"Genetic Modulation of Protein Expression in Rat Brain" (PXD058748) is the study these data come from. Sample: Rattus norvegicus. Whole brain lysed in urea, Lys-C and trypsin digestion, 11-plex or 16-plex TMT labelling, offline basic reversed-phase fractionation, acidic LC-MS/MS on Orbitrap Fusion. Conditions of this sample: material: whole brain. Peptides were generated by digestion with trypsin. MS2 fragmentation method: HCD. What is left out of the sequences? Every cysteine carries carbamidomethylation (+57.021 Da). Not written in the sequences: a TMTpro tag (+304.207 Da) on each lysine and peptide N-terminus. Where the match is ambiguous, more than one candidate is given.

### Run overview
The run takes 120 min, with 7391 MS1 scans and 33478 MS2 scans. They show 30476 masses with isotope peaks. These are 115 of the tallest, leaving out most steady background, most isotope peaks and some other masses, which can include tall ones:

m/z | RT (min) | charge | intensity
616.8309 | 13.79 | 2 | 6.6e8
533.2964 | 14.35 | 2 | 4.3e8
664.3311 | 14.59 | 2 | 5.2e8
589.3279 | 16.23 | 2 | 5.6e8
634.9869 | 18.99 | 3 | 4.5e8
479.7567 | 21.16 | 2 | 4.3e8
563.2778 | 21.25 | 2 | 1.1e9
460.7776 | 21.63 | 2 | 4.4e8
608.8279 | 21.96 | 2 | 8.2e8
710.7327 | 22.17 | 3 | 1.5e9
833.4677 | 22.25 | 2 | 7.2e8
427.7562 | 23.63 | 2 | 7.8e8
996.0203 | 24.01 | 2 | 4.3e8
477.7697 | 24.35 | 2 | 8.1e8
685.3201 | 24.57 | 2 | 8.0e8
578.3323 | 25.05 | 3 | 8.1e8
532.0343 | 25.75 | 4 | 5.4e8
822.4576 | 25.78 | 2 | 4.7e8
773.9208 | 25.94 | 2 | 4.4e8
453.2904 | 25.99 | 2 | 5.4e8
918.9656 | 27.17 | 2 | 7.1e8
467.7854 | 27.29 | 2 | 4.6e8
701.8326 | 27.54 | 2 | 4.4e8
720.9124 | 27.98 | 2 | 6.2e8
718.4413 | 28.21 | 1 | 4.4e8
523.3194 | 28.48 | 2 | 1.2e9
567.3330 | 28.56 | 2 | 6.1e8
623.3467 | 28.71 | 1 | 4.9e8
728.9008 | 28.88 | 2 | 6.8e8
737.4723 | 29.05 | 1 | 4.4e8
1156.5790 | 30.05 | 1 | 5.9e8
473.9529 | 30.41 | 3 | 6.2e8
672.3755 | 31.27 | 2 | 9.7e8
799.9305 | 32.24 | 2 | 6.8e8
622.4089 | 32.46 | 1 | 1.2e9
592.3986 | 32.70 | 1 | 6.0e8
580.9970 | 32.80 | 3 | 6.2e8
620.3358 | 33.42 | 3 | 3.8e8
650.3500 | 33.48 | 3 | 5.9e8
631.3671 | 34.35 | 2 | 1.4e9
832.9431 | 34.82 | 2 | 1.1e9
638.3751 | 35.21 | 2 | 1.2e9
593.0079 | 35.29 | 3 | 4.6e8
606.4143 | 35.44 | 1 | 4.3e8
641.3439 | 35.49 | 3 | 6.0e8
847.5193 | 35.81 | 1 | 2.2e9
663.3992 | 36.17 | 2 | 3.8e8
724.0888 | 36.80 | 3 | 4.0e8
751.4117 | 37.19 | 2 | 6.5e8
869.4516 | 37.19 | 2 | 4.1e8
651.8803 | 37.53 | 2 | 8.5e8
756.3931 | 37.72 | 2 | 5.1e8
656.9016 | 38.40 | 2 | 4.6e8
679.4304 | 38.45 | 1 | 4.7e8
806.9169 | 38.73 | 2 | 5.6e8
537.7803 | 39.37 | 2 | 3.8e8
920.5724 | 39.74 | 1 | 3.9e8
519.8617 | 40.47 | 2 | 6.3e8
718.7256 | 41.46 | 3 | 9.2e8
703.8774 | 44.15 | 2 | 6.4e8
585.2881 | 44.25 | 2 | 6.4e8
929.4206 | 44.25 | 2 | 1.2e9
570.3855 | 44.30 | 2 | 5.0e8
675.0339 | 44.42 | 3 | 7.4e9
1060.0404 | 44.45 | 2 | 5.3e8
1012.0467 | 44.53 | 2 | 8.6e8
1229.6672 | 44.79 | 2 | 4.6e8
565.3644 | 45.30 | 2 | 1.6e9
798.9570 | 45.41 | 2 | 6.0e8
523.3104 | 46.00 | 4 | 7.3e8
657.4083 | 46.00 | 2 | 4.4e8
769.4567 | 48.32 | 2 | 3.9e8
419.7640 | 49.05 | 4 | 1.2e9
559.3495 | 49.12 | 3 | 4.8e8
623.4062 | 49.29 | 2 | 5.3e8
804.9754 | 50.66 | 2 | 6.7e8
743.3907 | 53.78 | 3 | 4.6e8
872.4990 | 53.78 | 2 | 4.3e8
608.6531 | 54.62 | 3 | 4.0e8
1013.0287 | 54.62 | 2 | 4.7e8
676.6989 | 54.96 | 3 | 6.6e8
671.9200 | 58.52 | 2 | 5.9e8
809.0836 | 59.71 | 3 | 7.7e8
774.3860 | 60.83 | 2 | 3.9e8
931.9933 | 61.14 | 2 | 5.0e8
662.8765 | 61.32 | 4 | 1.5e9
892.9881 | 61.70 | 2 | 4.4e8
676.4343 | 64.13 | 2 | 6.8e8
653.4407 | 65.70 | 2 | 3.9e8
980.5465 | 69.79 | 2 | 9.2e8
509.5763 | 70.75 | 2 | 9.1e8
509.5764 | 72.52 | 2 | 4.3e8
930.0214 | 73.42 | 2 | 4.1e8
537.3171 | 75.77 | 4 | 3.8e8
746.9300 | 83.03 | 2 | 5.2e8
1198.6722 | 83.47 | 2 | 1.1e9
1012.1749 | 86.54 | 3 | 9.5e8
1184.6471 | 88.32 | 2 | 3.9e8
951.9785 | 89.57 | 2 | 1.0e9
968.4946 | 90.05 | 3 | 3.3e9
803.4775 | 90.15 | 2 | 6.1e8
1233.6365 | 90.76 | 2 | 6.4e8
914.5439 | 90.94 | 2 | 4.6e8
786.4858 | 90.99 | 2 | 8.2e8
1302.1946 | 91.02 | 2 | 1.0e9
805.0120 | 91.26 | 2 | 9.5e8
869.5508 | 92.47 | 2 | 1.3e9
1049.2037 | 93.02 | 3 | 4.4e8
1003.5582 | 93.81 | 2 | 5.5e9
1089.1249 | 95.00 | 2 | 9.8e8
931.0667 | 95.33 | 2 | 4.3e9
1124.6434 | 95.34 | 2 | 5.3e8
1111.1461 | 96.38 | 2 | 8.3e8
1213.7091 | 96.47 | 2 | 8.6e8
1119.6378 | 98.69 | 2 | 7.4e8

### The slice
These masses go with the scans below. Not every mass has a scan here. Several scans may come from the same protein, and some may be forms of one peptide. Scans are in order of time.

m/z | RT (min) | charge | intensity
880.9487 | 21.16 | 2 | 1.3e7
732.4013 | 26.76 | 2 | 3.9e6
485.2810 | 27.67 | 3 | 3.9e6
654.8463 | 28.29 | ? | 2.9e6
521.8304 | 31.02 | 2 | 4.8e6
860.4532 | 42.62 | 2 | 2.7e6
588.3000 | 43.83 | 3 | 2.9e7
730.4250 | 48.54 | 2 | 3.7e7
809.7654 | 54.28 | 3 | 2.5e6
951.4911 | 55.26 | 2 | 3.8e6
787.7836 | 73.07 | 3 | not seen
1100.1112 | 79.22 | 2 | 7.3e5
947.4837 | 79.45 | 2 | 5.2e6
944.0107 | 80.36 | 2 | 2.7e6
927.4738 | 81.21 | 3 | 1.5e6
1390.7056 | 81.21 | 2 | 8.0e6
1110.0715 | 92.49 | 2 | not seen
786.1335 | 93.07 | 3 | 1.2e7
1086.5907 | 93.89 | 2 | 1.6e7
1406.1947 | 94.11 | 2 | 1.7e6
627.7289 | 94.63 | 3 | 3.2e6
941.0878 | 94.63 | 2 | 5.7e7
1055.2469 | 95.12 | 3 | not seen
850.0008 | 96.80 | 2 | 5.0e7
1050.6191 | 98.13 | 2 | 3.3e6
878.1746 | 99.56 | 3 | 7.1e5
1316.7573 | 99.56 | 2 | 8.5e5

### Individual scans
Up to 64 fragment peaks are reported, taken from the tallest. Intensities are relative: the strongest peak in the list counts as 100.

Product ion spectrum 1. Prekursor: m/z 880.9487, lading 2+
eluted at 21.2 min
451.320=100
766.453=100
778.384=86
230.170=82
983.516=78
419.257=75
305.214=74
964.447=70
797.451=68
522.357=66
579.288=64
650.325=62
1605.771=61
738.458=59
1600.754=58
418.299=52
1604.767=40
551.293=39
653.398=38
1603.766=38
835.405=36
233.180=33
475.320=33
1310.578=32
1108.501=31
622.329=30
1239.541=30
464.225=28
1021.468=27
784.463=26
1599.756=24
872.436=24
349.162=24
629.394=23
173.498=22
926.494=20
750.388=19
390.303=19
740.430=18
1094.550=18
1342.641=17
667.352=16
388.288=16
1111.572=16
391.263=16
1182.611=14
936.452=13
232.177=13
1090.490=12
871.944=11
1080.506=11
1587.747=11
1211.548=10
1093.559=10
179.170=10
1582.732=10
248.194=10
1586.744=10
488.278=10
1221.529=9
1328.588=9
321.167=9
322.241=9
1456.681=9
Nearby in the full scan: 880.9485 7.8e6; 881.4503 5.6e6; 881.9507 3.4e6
Putative peptide: NCAQGEGSMAK [99%]
Assignments: cleaved tag = 305.21, a1 = 391.26, b1 = 419.26, y1 = 451.32, y2 = 522.36, a2 = 551.29, b2 = 579.29, a3 = 622.33, b3 = 650.33, y3 = 653.40, y4 = 740.43, a4 = 750.39, b4 = 778.38, y5 = 797.45, b5 = 835.41, parent-H2O²⁺ = 871.94, parent-NH3²⁺ = 872.44, y6 = 926.49, a6 = 936.45, b6 = 964.45, y7 = 983.52, b7 = 1021.47, a8 = 1080.51, b8-H2O = 1090.49, y8-H2O = 1093.56, y8-NH3 = 1094.55, b8 = 1108.50, y8 = 1111.57, y9 = 1182.61, a9 = 1211.55, b9-H2O = 1221.53, b9 = 1239.54, b10 = 1310.58, y10 = 1342.64

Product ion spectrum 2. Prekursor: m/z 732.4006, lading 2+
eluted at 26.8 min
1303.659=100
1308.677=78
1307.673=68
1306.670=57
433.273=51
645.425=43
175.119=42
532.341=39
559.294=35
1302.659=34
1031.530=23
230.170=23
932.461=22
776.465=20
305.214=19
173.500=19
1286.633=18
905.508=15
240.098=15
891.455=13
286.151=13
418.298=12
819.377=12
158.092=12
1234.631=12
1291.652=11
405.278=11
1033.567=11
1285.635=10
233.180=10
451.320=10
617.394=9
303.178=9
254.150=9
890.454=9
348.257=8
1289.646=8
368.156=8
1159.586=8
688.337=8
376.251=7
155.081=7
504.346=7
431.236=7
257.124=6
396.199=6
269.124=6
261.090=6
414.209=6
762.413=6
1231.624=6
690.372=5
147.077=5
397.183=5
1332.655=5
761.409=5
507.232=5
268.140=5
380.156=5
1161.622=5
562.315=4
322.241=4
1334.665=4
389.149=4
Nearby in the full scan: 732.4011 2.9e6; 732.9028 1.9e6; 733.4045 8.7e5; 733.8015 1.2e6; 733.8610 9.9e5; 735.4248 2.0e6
Putative peptide: QVLMEQQQR [99%]
Assignments: y1-NH3 = 158.09, y1 = 175.12, y2-NH3 = 286.15, y2 = 303.18, cleaved tag = 305.21, int MEQ = 389.15, a1 = 405.28, y3-NH3 = 414.21, y3 = 431.24, b1 = 433.27, a2 = 504.35, b2 = 532.34, y4 = 559.29, b3 = 645.43, y5 = 688.34, b4 = 776.47, y6 = 819.38, b5 = 905.51, y7 = 932.46, y8 = 1031.53, b6 = 1033.57, b7 = 1161.62

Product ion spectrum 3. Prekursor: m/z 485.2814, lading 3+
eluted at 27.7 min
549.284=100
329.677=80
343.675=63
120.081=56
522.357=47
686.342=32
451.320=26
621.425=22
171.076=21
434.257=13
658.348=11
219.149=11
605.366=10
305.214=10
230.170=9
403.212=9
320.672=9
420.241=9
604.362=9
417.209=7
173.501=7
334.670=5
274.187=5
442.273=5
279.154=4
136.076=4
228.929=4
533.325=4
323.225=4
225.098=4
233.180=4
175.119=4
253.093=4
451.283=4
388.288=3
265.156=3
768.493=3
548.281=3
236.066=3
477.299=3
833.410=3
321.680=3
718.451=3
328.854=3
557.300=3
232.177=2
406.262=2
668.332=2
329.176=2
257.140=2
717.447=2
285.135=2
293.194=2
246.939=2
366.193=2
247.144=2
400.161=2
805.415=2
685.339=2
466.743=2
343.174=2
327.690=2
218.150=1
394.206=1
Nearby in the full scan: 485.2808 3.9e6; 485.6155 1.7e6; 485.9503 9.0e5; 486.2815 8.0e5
Putative peptide: EDHFVAK [99%]
Assignments: Imm-F = 120.08, int FV-CO = 219.15, int DH-CO = 225.10, int FV = 247.14, int DH = 253.09, int HF-CO = 257.14, int HF = 285.14, cleaved tag = 305.21, b3-H2O²⁺ = 334.67, b3²⁺ = 343.68, int DHF = 400.16, a1 = 406.26, b4²⁺ = 417.21, b1 = 434.26, y1 = 451.32, b5²⁺ = 466.74, y2 = 522.36, b2 = 549.28, y3 = 621.43, a3 = 658.35, b3-H2O = 668.33, b3 = 686.34, y4 = 768.49, a4 = 805.42, b4 = 833.41

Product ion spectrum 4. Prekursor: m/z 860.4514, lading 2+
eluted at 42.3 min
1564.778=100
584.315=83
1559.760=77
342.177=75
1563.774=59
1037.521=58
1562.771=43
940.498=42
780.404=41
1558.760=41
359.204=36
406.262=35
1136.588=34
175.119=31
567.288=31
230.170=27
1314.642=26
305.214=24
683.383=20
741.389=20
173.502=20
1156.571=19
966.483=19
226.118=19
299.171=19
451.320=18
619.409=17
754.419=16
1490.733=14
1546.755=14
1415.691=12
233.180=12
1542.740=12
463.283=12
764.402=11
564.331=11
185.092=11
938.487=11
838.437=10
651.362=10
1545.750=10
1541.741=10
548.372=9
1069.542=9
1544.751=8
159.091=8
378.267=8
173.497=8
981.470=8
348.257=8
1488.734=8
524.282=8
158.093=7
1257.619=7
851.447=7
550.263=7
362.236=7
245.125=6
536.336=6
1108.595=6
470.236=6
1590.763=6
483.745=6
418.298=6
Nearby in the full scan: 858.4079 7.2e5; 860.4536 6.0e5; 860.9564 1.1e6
Putative peptide: TGTSEWAVPQPSR [99%]
Assignments: y1-NH3 = 158.09, Imm-W = 159.09, y1 = 175.12, int PS = 185.09, int PQ = 226.12, y2-NH3 = 245.13, cleaved tag = 305.21, y3-NH3 = 342.18, y3 = 359.20, a1 = 378.27, b1 = 406.26, b2 = 463.28, y4-NH3 = 470.24, a3 = 536.34, b3 = 564.33, y5-NH3 = 567.29, y5 = 584.32, b4 = 651.36, y6 = 683.38, y7 = 754.42, b5 = 780.40, parent-H2O²⁺ = 851.45, a6 = 938.49, y8 = 940.50, b6 = 966.48, b7 = 1037.52, y9 = 1069.54, a8 = 1108.60, b8 = 1136.59, y10 = 1156.57, y11 = 1257.62, y12 = 1314.64

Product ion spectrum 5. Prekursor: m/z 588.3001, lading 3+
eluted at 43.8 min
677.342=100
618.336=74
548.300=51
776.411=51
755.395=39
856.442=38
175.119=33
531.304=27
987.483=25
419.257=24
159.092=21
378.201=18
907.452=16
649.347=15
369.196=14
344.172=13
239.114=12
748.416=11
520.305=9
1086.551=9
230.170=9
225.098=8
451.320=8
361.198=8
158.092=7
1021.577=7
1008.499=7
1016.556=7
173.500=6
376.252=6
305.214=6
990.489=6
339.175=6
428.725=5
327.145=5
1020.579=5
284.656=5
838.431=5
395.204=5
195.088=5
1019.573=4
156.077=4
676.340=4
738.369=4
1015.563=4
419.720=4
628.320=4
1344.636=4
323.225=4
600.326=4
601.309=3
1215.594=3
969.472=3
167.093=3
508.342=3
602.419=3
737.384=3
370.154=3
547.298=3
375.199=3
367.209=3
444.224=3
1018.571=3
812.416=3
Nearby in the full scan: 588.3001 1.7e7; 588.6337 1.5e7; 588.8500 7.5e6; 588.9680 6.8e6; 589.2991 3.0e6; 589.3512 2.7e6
Putative peptide: NEEVMTHSGLWR [99%]
Assignments: y1-NH3 = 158.09, Imm-W = 159.09, y1 = 175.12, int HS = 225.10, int TH = 239.11, cleaved tag = 305.21, y2-NH3 = 344.17, y2 = 361.20, y6-H2O²⁺ = 369.20, int MTH = 370.15, y6²⁺ = 378.20, int HSGL = 395.20, b1 = 419.26, y7-H2O²⁺ = 419.72, y7²⁺ = 428.73, int SGLW = 444.22, a2 = 520.31, y4 = 531.30, b2 = 548.30, y5-H2O = 600.33, y5-NH3 = 601.31, y5 = 618.34, a3 = 649.35, b3 = 677.34, y6-H2O = 737.38, y6-NH3 = 738.37, a4 = 748.42, y6 = 755.40, b4 = 776.41, y7-H2O = 838.43, y7 = 856.44, b5 = 907.45, y8-H2O = 969.47, y8 = 987.48, b6-H2O = 990.49, b6 = 1008.50, y9 = 1086.55, y10 = 1215.59, y11 = 1344.64

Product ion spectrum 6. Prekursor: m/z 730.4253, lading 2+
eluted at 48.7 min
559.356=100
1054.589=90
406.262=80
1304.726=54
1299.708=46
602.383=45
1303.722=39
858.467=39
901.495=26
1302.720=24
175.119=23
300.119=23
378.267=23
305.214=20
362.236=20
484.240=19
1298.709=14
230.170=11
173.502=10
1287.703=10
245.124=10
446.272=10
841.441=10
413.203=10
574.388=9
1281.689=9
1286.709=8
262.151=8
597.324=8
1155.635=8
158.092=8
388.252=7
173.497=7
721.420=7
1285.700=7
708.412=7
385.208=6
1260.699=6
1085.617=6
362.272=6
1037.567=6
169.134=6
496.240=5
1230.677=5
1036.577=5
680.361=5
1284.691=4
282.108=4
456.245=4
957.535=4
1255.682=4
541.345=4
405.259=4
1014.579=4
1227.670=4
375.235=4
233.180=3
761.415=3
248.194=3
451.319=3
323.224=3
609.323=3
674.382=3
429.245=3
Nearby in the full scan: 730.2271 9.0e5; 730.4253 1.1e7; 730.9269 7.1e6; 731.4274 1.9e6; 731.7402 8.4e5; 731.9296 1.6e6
Putative peptide: TPVPSDIAISR [99%]
Assignments: y1-NH3 = 158.09, y1 = 175.12, y2-NH3 = 245.12, y2 = 262.15, int PSD-H2O = 282.11, int PSD = 300.12, cleaved tag = 305.21, y3 = 375.24, a1 = 378.27, b1 = 406.26, int PSDI = 413.20, y4-NH3 = 429.25, y4 = 446.27, int PSDIA = 484.24, int PVPSD = 496.24, y5-H2O = 541.35, y5 = 559.36, a3 = 574.39, int PSDIAI = 597.32, b3 = 602.38, int PVPSDI = 609.32, y6 = 674.38, parent-H2O²⁺ = 721.42, y7 = 761.42, y8-NH3 = 841.44, y8 = 858.47, b6 = 901.50, y9 = 957.54, b7 = 1014.58, y10-H2O = 1036.58, y10-NH3 = 1037.57, y10 = 1054.59, b8 = 1085.62

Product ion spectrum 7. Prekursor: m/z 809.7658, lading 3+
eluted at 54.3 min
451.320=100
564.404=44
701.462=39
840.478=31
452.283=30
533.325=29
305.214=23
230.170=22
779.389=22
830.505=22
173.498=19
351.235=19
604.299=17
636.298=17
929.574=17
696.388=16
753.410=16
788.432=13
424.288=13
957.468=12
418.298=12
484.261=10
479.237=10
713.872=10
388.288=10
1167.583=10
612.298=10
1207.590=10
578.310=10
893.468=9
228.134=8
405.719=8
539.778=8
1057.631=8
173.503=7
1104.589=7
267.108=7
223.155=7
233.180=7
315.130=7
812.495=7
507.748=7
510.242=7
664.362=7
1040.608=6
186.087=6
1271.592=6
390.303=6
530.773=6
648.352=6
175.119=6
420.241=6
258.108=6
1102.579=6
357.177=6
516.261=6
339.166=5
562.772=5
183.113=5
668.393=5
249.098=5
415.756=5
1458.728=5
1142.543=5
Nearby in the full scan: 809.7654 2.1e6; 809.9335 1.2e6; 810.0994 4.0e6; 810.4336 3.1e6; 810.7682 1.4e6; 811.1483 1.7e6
Putative peptide: LDYGGM[Oxidation]GQEVQVEHIK [99%]
Assignments: int GQ = 186.09, int VQ = 228.13, int EH-H2O = 249.10, int QE = 258.11, int EH = 267.11, cleaved tag = 305.21, int GQE = 315.13, int QEV-H2O = 339.17, y3²⁺ = 351.24, int QEV = 357.18, a1 = 390.30, y4²⁺ = 415.76, b1 = 418.30, y1 = 451.32, b2 = 533.33, y2 = 564.40, a3 = 668.39, b3 = 696.39, y3 = 701.46, b4 = 753.41, parent-CH4SO³⁺ = 788.43, y4-H2O = 812.50, y4 = 830.51, b6-CH4SO = 893.47, y5 = 929.57, b6 = 957.47, y6-NH3 = 1040.61, y6 = 1057.63, b8 = 1142.54, b9-CH4SO = 1207.59, b9 = 1271.59

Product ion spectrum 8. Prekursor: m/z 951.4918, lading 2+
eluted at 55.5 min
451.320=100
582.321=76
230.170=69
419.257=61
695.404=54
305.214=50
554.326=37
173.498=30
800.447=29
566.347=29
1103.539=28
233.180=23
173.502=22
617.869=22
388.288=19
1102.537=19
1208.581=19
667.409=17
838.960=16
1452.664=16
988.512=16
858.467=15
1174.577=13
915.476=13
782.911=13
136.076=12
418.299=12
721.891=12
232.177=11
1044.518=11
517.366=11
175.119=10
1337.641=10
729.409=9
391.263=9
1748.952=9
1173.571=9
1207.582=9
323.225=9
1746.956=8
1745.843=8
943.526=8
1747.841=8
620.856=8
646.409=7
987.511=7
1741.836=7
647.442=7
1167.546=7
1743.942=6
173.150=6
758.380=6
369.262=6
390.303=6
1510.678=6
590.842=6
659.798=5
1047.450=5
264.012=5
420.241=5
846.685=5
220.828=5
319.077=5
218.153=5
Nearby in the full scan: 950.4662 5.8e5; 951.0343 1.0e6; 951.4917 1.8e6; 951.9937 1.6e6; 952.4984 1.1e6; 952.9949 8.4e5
Putative peptide: NYIYEDAYDK [99%]
Assignments: Imm-Y = 136.08, cleaved tag = 305.21, a1 = 391.26, b1 = 419.26, y1 = 451.32, a2 = 554.33, y2 = 566.35, b2 = 582.32, a3 = 667.41, b3 = 695.40, y3 = 729.41, y4 = 800.45, b4 = 858.47, y5 = 915.48, b5 = 987.51, y6 = 1044.52, b6 = 1102.54, b7 = 1173.57, b7 M+1 = 1174.58, y7 = 1207.58

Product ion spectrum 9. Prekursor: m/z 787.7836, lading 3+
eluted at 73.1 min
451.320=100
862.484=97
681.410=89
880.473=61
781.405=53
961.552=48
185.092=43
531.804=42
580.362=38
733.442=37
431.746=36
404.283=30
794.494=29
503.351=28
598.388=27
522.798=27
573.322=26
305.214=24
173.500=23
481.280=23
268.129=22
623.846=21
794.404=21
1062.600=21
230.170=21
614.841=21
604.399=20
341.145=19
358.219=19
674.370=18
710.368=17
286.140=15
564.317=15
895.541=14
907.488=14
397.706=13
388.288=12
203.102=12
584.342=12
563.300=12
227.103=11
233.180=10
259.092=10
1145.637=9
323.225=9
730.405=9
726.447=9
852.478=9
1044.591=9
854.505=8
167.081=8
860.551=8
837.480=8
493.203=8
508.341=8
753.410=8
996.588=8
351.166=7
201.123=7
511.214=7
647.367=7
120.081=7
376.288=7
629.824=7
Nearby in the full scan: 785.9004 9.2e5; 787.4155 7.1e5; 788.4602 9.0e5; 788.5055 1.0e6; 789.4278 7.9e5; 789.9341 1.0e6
Putative peptide: VVTEEVTTTTTTITEK [90%]
Assignments: int TT-H2O = 185.09, int VT = 201.12, int TT = 203.10, int EE = 259.09, cleaved tag = 305.21, a1 = 376.29, b1 = 404.28, y1 = 451.32, b2 = 503.35, y2 = 580.36, b3 = 604.40, y3 = 681.41, b4 = 733.44, y4 = 794.49, b5 = 862.48, y5 = 895.54, b6 = 961.55, y6 = 996.59, b7-H2O = 1044.59, b7 = 1062.60, b8-H2O = 1145.64
Further peaks fit a co-eluting peptide: EEFAVPENSTVQQFK (3+), giving b2 = 563.30, y2 = 598.39, b3 = 710.37, y3 = 726.45, b4 = 781.41, y4 = 854.51, b5 = 880.47

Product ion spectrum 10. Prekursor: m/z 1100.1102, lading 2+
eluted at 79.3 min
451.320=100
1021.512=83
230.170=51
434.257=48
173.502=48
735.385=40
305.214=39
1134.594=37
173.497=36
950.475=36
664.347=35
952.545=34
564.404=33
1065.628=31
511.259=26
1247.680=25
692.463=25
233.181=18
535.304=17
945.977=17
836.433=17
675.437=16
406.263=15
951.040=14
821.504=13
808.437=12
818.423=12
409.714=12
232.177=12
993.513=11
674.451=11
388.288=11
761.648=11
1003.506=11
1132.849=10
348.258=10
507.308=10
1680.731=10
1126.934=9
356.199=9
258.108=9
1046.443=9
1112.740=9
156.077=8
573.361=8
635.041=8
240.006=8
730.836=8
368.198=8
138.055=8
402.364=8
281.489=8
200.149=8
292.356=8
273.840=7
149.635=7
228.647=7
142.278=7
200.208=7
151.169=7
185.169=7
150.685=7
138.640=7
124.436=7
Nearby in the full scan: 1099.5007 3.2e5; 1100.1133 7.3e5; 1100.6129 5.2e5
Putative peptide: ETEATNAILMEQIK [99%]
Assignments: int EQ = 258.11, cleaved tag = 305.21, a1 = 406.26, b1 = 434.26, y1 = 451.32, a2 = 507.31, b2 = 535.30, y2 = 564.40, b3 = 664.35, y3-H2O = 674.45, y3-NH3 = 675.44, y3 = 692.46, b4 = 735.39, a5 = 808.44, b5-H2O = 818.42, y4 = 821.50, b5 = 836.43, b6 = 950.48, y5 = 952.55, a7 = 993.51, b7-H2O = 1003.51, b7 = 1021.51, y6 = 1065.63, b8 = 1134.59, b9 = 1247.68

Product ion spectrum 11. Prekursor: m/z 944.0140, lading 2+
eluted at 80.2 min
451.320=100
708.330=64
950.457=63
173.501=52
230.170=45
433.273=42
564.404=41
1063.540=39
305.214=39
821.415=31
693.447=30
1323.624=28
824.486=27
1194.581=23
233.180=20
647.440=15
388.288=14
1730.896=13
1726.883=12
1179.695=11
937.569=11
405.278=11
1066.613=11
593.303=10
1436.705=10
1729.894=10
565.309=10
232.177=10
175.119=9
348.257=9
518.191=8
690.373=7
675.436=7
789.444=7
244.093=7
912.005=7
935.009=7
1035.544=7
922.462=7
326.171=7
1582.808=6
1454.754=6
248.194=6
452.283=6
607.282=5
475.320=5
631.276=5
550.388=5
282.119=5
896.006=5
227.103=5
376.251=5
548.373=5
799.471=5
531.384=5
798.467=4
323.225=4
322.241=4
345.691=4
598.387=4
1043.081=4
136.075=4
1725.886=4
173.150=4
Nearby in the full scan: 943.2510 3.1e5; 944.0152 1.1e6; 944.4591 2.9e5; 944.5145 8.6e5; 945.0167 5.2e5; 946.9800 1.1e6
Putative peptide: QCDLEIMEIK [99%]
Assignments: cleaved tag = 305.21, a1 = 405.28, b1 = 433.27, y1 = 451.32, int CDLE = 518.19, y2 = 564.40, a2 = 565.31, b2 = 593.30, y3-H2O = 675.44, y3 = 693.45, b3 = 708.33, b4 = 821.42, y4 = 824.49, a5 = 922.46, parent-H2O²⁺ = 935.01, y5 = 937.57, b5 = 950.46, a6 = 1035.54, b6 = 1063.54, y6 = 1066.61, y7 = 1179.70, b7 = 1194.58, b8 = 1323.62, b9 = 1436.71, y9 = 1454.75

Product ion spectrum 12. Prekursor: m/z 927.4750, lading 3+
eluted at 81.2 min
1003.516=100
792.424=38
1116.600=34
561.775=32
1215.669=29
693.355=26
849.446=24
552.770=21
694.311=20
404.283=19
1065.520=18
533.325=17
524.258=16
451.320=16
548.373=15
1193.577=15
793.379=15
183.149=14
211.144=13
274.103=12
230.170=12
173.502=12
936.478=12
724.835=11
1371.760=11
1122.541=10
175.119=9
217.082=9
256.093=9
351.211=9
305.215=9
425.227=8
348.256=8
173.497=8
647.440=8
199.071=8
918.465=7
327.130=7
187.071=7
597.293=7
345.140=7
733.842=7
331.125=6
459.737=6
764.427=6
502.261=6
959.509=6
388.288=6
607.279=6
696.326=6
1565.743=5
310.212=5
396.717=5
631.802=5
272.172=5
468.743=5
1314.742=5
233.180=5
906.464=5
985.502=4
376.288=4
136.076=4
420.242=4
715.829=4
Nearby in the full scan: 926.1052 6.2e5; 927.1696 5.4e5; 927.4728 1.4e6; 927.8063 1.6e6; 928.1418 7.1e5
Putative peptide: VECVGSEGASEGVVLPLVSSNSGSR [99%]
Assignments: y1 = 175.12, int LP-CO = 183.15, int EG = 187.07, int SE-H2O = 199.07, int LP = 211.14, int SE = 217.08, int GSE-H2O = 256.09, int GSE = 274.10, cleaved tag = 305.22, int VLP = 310.21, int GSEG = 331.13, int SEGA = 345.14, a1 = 376.29, b1 = 404.28, y10²⁺ = 502.26, b2 = 533.33, y6 = 607.28, b3 = 693.36, y7 = 694.31, a4 = 764.43, b4 = 792.42, y8 = 793.38, b5 = 849.45, y9 = 906.46, b6-H2O = 918.47, b6 = 936.48, y10-H2O = 985.50, y10 = 1003.52, b7 = 1065.52, y11 = 1116.60, b8 = 1122.54, b9 = 1193.58, y12 = 1215.67, y13 = 1314.74, y14 = 1371.76, b13 = 1565.74

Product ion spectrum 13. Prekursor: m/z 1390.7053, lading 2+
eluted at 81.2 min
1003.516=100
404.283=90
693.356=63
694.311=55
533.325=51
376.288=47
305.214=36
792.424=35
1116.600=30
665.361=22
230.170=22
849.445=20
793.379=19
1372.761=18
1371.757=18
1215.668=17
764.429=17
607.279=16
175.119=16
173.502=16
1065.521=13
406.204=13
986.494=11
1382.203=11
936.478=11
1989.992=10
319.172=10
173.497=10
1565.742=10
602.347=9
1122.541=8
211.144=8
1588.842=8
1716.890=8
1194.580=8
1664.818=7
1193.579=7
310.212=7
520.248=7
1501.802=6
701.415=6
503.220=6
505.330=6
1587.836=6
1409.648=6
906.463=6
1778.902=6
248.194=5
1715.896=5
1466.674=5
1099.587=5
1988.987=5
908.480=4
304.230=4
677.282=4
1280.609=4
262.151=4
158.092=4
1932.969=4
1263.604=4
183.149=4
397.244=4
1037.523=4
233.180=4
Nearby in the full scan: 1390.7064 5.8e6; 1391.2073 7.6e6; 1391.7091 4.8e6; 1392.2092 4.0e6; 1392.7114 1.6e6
Same neutral mass as scan 12, at another charge and at about the same time. Shared peaks include scan 12's y6, y7, y8, y9, y10, y11, y12 and y14.
Putative peptide: VECVGSEGASEGVVLPLVSSNSGSR [99%]
Assignments: y1-NH3 = 158.09, y1 = 175.12, int LP-CO = 183.15, int LP = 211.14, y2 = 262.15, cleaved tag = 305.21, int VLP = 310.21, y3 = 319.17, a1 = 376.29, int PLVS = 397.24, b1 = 404.28, y4 = 406.20, y5-NH3 = 503.22, a2 = 505.33, y5 = 520.25, b2 = 533.33, y6 = 607.28, a3 = 665.36, y7-NH3 = 677.28, b3 = 693.36, y7 = 694.31, a4 = 764.43, b4 = 792.42, y8 = 793.38, b5 = 849.45, y9 = 906.46, a6 = 908.48, b6 = 936.48, y10-NH3 = 986.49, y10 = 1003.52, a7 = 1037.52, b7 = 1065.52, y11 = 1116.60, b8 = 1122.54, b9 = 1193.58, b9 M+1 = 1194.58, y12 = 1215.67, b10 = 1280.61, y14 = 1371.76, y14 M+1 = 1372.76, parent-NH3²⁺ = 1382.20, b11 = 1409.65, b12 = 1466.67, b13 = 1565.74, y16 = 1587.84, y16 M+1 = 1588.84, b14 = 1664.82, y18 = 1715.90, y18 M+1 = 1716.89, y21 = 1988.99, y21 M+1 = 1989.99

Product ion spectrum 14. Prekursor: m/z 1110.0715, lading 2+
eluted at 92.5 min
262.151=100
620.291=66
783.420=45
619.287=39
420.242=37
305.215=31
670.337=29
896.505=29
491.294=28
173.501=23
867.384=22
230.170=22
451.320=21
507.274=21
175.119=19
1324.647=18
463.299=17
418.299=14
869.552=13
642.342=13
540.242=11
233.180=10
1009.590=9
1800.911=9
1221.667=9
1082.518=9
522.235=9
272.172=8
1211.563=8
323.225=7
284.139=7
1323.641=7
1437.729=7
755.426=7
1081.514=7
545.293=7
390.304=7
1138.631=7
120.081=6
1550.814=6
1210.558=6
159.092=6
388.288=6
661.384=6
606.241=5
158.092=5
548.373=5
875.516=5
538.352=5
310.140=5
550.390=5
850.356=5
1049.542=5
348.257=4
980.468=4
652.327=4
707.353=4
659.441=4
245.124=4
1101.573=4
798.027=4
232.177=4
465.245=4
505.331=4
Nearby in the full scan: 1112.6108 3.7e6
Putative peptide: DSYLILETLPTEYDSR [99%]
Assignments: y1-NH3 = 158.09, y1 = 175.12, y2-NH3 = 245.12, y2 = 262.15, cleaved tag = 305.22, b1 = 420.24, b2 = 507.27, y4-H2O = 522.24, y4 = 540.24, int PTEYD = 606.24, a3 = 642.34, b3-H2O = 652.33, b3 = 670.34, a4 = 755.43, b4 = 783.42, y7-NH3 = 850.36, y7 = 867.38, b5 = 896.51, y8 = 980.47, b6 = 1009.59, y9 = 1081.51, y9 M+1 = 1082.52, b7 = 1138.63, y10 = 1210.56, y10 M+1 = 1211.56, b8-H2O = 1221.67, y11 = 1323.64

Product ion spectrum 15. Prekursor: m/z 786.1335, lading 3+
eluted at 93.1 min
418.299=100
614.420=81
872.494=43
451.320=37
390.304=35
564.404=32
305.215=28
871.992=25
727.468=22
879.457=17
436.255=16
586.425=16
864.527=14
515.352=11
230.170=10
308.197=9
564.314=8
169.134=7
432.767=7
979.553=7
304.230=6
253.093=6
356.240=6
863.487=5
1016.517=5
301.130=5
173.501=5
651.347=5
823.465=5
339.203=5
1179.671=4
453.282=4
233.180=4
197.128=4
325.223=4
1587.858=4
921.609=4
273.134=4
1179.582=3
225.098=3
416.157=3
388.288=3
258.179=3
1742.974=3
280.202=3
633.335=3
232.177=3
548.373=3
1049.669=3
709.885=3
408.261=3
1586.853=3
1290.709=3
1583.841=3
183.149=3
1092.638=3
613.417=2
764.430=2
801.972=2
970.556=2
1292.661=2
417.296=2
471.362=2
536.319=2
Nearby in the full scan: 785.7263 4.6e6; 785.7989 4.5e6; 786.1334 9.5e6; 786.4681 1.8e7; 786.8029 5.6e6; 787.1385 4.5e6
Putative peptide: LPVPPLQQSLDHYLK [99%]
Assignments: int PV-CO = 169.13, int PV = 197.13, int DH-CO = 225.10, int DH = 253.09, int HY-CO = 273.13, int HY = 301.13, cleaved tag = 305.22, int PPL = 308.20, int PLQ = 339.20, a1 = 390.30, int DHY = 416.16, b1 = 418.30, y4²⁺ = 432.77, int PPLQ = 436.26, y1 = 451.32, b2 = 515.35, int PPLQQ = 564.31, y2 = 564.40, a3 = 586.43, b3 = 614.42, int PPLQQS = 651.35, y9-NH3²⁺ = 709.89, y3 = 727.47, y11²⁺ = 823.47, y12-NH3²⁺ = 863.49, y4 = 864.53, y12²⁺ = 871.99, y12²⁺ M+1 = 872.49, b6 = 921.61, y5 = 979.55, b7 = 1049.67, y6 = 1092.64, y7 = 1179.67, y8-NH3 = 1290.71, y12 = 1742.97

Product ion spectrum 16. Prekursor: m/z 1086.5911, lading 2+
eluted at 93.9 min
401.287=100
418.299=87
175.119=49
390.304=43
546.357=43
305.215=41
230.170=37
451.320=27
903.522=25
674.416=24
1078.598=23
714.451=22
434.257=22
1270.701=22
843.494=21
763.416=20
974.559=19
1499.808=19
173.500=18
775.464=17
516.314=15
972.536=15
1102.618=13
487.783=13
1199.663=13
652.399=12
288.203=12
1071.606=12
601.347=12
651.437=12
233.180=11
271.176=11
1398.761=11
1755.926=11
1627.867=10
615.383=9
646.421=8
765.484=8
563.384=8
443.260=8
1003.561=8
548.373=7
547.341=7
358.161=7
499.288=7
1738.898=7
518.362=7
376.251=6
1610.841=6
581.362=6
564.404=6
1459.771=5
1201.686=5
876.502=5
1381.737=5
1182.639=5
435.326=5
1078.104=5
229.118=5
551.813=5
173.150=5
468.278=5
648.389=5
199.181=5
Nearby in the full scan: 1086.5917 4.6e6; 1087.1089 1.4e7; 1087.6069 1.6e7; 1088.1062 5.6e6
Putative peptide: EITDLCNELESLK [90%]
Assignments: cleaved tag = 305.22, b1 = 434.26, y1 = 451.32, b2 = 547.34, y2 = 564.40, b3 = 648.39, y3 = 651.44, b4 = 763.42, b5 = 876.50

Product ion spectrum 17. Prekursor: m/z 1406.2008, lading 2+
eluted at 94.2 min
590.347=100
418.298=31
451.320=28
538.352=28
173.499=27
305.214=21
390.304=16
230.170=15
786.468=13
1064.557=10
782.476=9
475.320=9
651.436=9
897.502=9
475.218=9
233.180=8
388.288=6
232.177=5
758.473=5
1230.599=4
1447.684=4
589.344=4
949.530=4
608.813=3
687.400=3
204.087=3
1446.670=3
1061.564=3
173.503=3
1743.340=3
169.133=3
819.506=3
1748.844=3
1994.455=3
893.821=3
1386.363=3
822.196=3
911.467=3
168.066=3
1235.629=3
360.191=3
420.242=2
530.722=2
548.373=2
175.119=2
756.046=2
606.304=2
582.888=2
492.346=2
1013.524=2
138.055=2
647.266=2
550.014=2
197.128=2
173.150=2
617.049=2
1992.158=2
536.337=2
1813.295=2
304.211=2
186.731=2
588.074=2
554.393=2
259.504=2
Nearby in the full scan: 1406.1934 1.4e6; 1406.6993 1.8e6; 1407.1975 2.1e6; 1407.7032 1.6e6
Putative peptide: LGDPVYDSTISESMDDMLSK [99%]
Assignments: int PV-CO = 169.13, int PV = 197.13, cleaved tag = 305.21, int PVY = 360.19, a1 = 390.30, b1 = 418.30, y1 = 451.32, int DPVY = 475.22, b2 = 475.32, y2 = 538.35, b3 = 590.35, y3 = 651.44, b4 = 687.40, a5 = 758.47, y4 = 782.48, b5 = 786.47, y5 = 897.50, b6 = 949.53, b7 = 1064.56, y8 = 1230.60, y10 = 1446.67, y10 M+1 = 1447.68

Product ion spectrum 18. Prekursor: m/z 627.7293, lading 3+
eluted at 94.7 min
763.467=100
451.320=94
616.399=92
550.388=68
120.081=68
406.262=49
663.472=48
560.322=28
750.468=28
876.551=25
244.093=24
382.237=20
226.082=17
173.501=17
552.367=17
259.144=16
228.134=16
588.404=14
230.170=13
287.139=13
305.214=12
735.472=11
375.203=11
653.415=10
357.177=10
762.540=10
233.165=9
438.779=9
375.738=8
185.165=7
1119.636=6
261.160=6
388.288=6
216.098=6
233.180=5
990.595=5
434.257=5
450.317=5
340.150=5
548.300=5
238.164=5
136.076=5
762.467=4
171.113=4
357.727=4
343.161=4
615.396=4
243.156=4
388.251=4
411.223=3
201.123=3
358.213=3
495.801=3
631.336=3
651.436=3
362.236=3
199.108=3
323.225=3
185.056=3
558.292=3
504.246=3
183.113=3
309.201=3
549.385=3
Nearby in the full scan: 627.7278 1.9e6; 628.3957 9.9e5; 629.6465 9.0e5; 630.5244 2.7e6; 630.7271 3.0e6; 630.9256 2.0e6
Putative peptide: TPIFLNEVLVK [99%]
Assignments: Imm-F = 120.08, int NE-CO = 216.10, int NE-H2O = 226.08, int LN = 228.13, int IF-CO = 233.17, int NE = 244.09, int IF = 261.16, cleaved tag = 305.21, int NEV = 343.16, int LNE = 357.18, int PIF = 358.21, int FLN = 375.20, b1 = 406.26, y1 = 451.32, int FLNE = 504.25, y2 = 550.39, a3 = 588.40, b3 = 616.40, y3 = 663.47, a4 = 735.47, y4 = 762.54, b4 = 763.47, b5 = 876.55, b6 = 990.60, b7 = 1119.64

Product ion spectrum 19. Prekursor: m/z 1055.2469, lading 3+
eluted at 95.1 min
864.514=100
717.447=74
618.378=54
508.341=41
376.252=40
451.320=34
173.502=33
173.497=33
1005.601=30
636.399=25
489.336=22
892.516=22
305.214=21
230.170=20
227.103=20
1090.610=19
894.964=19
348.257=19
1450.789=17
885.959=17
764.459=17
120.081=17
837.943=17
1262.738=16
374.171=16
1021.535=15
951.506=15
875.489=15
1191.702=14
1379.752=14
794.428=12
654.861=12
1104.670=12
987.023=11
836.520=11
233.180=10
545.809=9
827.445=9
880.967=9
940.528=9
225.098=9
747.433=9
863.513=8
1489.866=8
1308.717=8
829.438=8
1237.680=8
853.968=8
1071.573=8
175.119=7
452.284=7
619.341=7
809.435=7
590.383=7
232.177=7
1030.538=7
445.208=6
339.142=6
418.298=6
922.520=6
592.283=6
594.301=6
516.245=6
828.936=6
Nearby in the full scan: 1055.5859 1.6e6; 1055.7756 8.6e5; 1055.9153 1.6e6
Putative peptide: ALEVFPEFAAAHSNLASVLQQQGK [99%]
Assignments: Imm-F = 120.08, int HS = 225.10, int PE = 227.10, cleaved tag = 305.21, int HSN = 339.14, a1 = 348.26, int FPE = 374.17, b1 = 376.25, int PEFA = 445.21, y1 = 451.32, b2 = 489.34, y2 = 508.34, int PEFAA = 516.25, a3 = 590.38, b3 = 618.38, y3 = 636.40, b4 = 717.45, y4-NH3 = 747.43, y4 = 764.46, b12²⁺ = 794.43, b13-H2O²⁺ = 828.94, b13-H2O²⁺ M+1 = 829.44, a5 = 836.52, b13²⁺ = 837.94, b5 = 864.51, y5-NH3 = 875.49, b14-H2O²⁺ = 885.96, y5 = 892.52, b14²⁺ = 894.96, b15²⁺ = 951.51, b16²⁺ = 987.02, y6 = 1005.60, b17-H2O²⁺ = 1021.54, b17²⁺ = 1030.54, b7 = 1090.61, y7 = 1104.67, y8 = 1191.70, b8 = 1237.68, y9 = 1262.74, b9 = 1308.72, b10 = 1379.75, b11 = 1450.79, y11 = 1489.87

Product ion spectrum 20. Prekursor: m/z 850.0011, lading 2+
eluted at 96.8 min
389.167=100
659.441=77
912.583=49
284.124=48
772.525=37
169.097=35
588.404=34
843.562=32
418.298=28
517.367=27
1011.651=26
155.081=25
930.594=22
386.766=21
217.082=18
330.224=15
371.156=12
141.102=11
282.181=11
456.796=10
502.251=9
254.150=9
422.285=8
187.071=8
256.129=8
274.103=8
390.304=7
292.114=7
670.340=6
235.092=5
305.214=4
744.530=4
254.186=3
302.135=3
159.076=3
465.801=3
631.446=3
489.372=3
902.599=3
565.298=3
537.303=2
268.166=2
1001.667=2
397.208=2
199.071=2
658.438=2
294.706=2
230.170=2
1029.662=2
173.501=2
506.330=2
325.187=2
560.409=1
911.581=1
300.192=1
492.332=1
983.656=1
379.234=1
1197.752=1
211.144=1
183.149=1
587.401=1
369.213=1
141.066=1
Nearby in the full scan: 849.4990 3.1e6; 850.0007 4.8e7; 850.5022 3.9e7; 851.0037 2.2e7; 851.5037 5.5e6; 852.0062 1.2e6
Putative peptide: LVAALASVPALPGES [99%]
Assignments: int AS-H2O = 141.07, int PA-CO = 141.10, int PG = 155.08, int AS = 159.08, int PA = 169.10, int LP-CO = 183.15, int GE = 187.07, int LP = 211.14, y2-H2O = 217.08, y2 = 235.09, int VPA = 268.17, y3-H2O = 274.10, int PAL = 282.18, int PGE = 284.12, y3 = 292.11, cleaved tag = 305.21, y4-H2O = 371.16, int PALP = 379.23, y4 = 389.17, a1 = 390.30, int LPGE = 397.21, b1 = 418.30, a2 = 489.37, y5 = 502.25, b2 = 517.37, a3 = 560.41, int PALPGE = 565.30, b3 = 588.40, a4 = 631.45, b4 = 659.44, y7 = 670.34, a5 = 744.53, b5 = 772.53, b6 = 843.56, a7 = 902.60, b7-H2O = 912.58, b7 = 930.59, a8 = 1001.67, b8-H2O = 1011.65, b8 = 1029.66, b10 = 1197.75

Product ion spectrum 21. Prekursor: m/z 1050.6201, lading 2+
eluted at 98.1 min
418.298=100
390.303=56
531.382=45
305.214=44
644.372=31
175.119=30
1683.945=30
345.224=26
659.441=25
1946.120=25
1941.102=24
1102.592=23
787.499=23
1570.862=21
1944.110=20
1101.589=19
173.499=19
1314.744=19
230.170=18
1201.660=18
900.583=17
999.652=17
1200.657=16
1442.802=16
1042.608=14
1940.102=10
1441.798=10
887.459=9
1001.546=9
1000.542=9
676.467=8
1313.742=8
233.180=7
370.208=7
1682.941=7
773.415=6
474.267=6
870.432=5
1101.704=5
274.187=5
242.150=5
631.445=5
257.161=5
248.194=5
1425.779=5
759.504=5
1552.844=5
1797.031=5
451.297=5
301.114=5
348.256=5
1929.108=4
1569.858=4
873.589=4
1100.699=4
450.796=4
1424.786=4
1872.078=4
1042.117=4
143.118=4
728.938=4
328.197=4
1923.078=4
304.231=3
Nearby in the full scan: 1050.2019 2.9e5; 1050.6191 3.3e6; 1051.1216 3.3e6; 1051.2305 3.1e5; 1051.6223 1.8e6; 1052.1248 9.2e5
Putative peptide: ILQQLVTLNEGIEAVR [99%]
Assignments: y1 = 175.12, int LQ = 242.15, y2-NH3 = 257.16, y2 = 274.19, int NEG = 301.11, cleaved tag = 305.21, y3-NH3 = 328.20, y3 = 345.22, int LQQ = 370.21, a1 = 390.30, b1 = 418.30, y4 = 474.27, b2 = 531.38, a3 = 631.45, y6 = 644.37, b3 = 659.44, a4 = 759.50, y7 = 773.42, b4 = 787.50, y8-NH3 = 870.43, y8 = 887.46, b5 = 900.58, b6 = 999.65, y9 = 1000.54, y9 M+1 = 1001.55, parent-NH3²⁺ = 1042.12, b7 = 1100.70, y10 = 1101.59, b7 M+1 = 1101.70, y10 M+1 = 1102.59, y11 = 1200.66, y11 M+1 = 1201.66, y12 = 1313.74, y13-NH3 = 1424.79, y13-NH3 M+1 = 1425.78, y13 = 1441.80, y13 M+1 = 1442.80, y14-NH3 = 1552.84, y14 = 1569.86, y15 = 1682.94

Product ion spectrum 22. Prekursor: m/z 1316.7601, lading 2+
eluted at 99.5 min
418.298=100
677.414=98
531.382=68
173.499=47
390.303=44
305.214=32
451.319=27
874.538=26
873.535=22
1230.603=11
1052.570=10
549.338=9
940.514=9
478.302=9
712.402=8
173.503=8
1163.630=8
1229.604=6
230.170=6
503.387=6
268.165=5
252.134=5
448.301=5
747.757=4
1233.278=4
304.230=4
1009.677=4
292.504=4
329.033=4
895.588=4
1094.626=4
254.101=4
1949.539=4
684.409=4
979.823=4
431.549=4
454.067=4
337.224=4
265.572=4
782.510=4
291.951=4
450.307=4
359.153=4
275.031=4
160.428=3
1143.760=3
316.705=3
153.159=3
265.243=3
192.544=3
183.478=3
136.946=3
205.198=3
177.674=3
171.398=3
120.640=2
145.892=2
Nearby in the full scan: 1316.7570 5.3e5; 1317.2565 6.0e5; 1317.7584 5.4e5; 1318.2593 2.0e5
Putative peptide: ILPPGLLAYLDSSDPVPEK [90%]
Assignments: int PPG = 252.13, int PGL = 268.17, cleaved tag = 305.21, a1 = 390.30, b1 = 418.30, y1 = 451.32, int PPGLL = 478.30, a2 = 503.39, b2 = 531.38, int PPGLLA = 549.34, y3 = 677.41, b5 = 782.51, y5 = 873.54, b6 = 895.59

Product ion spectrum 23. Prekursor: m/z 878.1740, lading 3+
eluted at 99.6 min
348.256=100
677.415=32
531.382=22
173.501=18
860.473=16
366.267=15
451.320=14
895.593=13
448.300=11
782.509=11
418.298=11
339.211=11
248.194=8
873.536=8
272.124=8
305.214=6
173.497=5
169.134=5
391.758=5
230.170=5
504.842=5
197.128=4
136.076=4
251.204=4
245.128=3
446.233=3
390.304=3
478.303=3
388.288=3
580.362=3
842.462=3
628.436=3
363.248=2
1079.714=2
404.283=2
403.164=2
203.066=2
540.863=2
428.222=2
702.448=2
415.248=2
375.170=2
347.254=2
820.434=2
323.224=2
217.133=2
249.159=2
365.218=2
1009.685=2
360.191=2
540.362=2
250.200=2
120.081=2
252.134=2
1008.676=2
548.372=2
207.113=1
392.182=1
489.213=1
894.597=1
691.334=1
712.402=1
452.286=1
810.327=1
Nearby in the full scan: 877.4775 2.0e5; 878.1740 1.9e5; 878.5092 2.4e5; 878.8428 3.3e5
The same neutral mass as scan 22, in a different charge state and at about the same time. The peaks in common include scan 22's b1, b2, b5, b6, y1, y3 and y5.
Putative peptide: ILPPGLLAYLDSSDPVPEK [99%]
Assignments: Imm-Y = 136.08, int PPG = 252.13, cleaved tag = 305.21, y3²⁺ = 339.21, int LPPG = 365.22, a1 = 390.30, int YLD = 392.18, b1 = 418.30, y1 = 451.32, int PGLLA = 452.29, int PPGLL = 478.30, b2 = 531.38, y2 = 580.36, b3 = 628.44, y3 = 677.42, b5 = 782.51, y5 = 873.54, b6 = 895.59, b7 = 1008.68, b7 M+1 = 1009.69, b8 = 1079.71

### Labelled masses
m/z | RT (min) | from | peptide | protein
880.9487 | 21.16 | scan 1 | NCAQGEGSMAK | Ube2o
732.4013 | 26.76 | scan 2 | QVLMEQQQR | Itsn2
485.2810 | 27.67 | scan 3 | EDHFVAK | Lyst
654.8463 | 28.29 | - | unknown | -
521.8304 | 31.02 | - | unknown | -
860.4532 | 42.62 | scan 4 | TGTSEWAVPQPSR | Itsn2
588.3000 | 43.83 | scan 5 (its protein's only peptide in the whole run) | NEEVMTHSGLWR | Cacng2 (or a close relative) (rests on one peptide)
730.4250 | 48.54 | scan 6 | TPVPSDIAISR | Mthfd1
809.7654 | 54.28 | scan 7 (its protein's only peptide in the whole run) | LDYGGM[Oxidation]GQEVQVEHIK | Cmbl (rests on one peptide)
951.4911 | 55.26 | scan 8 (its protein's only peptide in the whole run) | NYIYEDAYDK | Ube3c (rests on one peptide)
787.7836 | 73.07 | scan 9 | VVTEEVTTTTTTITEK | Ank2
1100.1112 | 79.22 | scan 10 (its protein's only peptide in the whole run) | ETEATNAILMEQIK | Gcc2 (rests on one peptide)
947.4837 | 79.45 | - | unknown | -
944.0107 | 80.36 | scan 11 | QCDLEIMEIK | Itsn2
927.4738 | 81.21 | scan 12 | VECVGSEGASEGVVLPLVSSNSGSR | Icam5
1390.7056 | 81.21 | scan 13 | VECVGSEGASEGVVLPLVSSNSGSR | Icam5
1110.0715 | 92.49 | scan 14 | DSYLILETLPTEYDSR | Psmc3
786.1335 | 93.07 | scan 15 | LPVPPLQQSLDHYLK | Crat
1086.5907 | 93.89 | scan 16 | EITDLCNELESLK | Ktn1
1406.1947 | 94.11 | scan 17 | LGDPVYDSTISESMDDMLSK | Ggt7
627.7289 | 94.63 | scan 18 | TPIFLNEVLVK | Itsn2
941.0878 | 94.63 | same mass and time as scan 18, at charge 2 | TPIFLNEVLVK | Itsn2
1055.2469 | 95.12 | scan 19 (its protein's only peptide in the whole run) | ALEVFPEFAAAHSNLASVLQQQGK | Ogt (rests on one peptide)
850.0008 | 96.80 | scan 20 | LVAALASVPALPGES | Acy1a (or a close relative)
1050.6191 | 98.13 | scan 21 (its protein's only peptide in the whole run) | ILQQLVTLNEGIEAVR | Lurap1 (rests on one peptide)
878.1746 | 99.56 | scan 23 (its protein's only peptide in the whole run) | ILPPGLLAYLDSSDPVPEK | Dnajc13 (rests on one peptide)
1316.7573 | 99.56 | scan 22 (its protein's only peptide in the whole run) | ILPPGLLAYLDSSDPVPEK | Dnajc13 (rests on one peptide)

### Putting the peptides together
- Scans 2, 4, 11 and 18: 4 peptides of Intersectin 2 (Itsn2, A0A8I6A8K6). These scans cover residues 234-246, 384-392, 563-572 and 1510-1520 of its 1716 residues.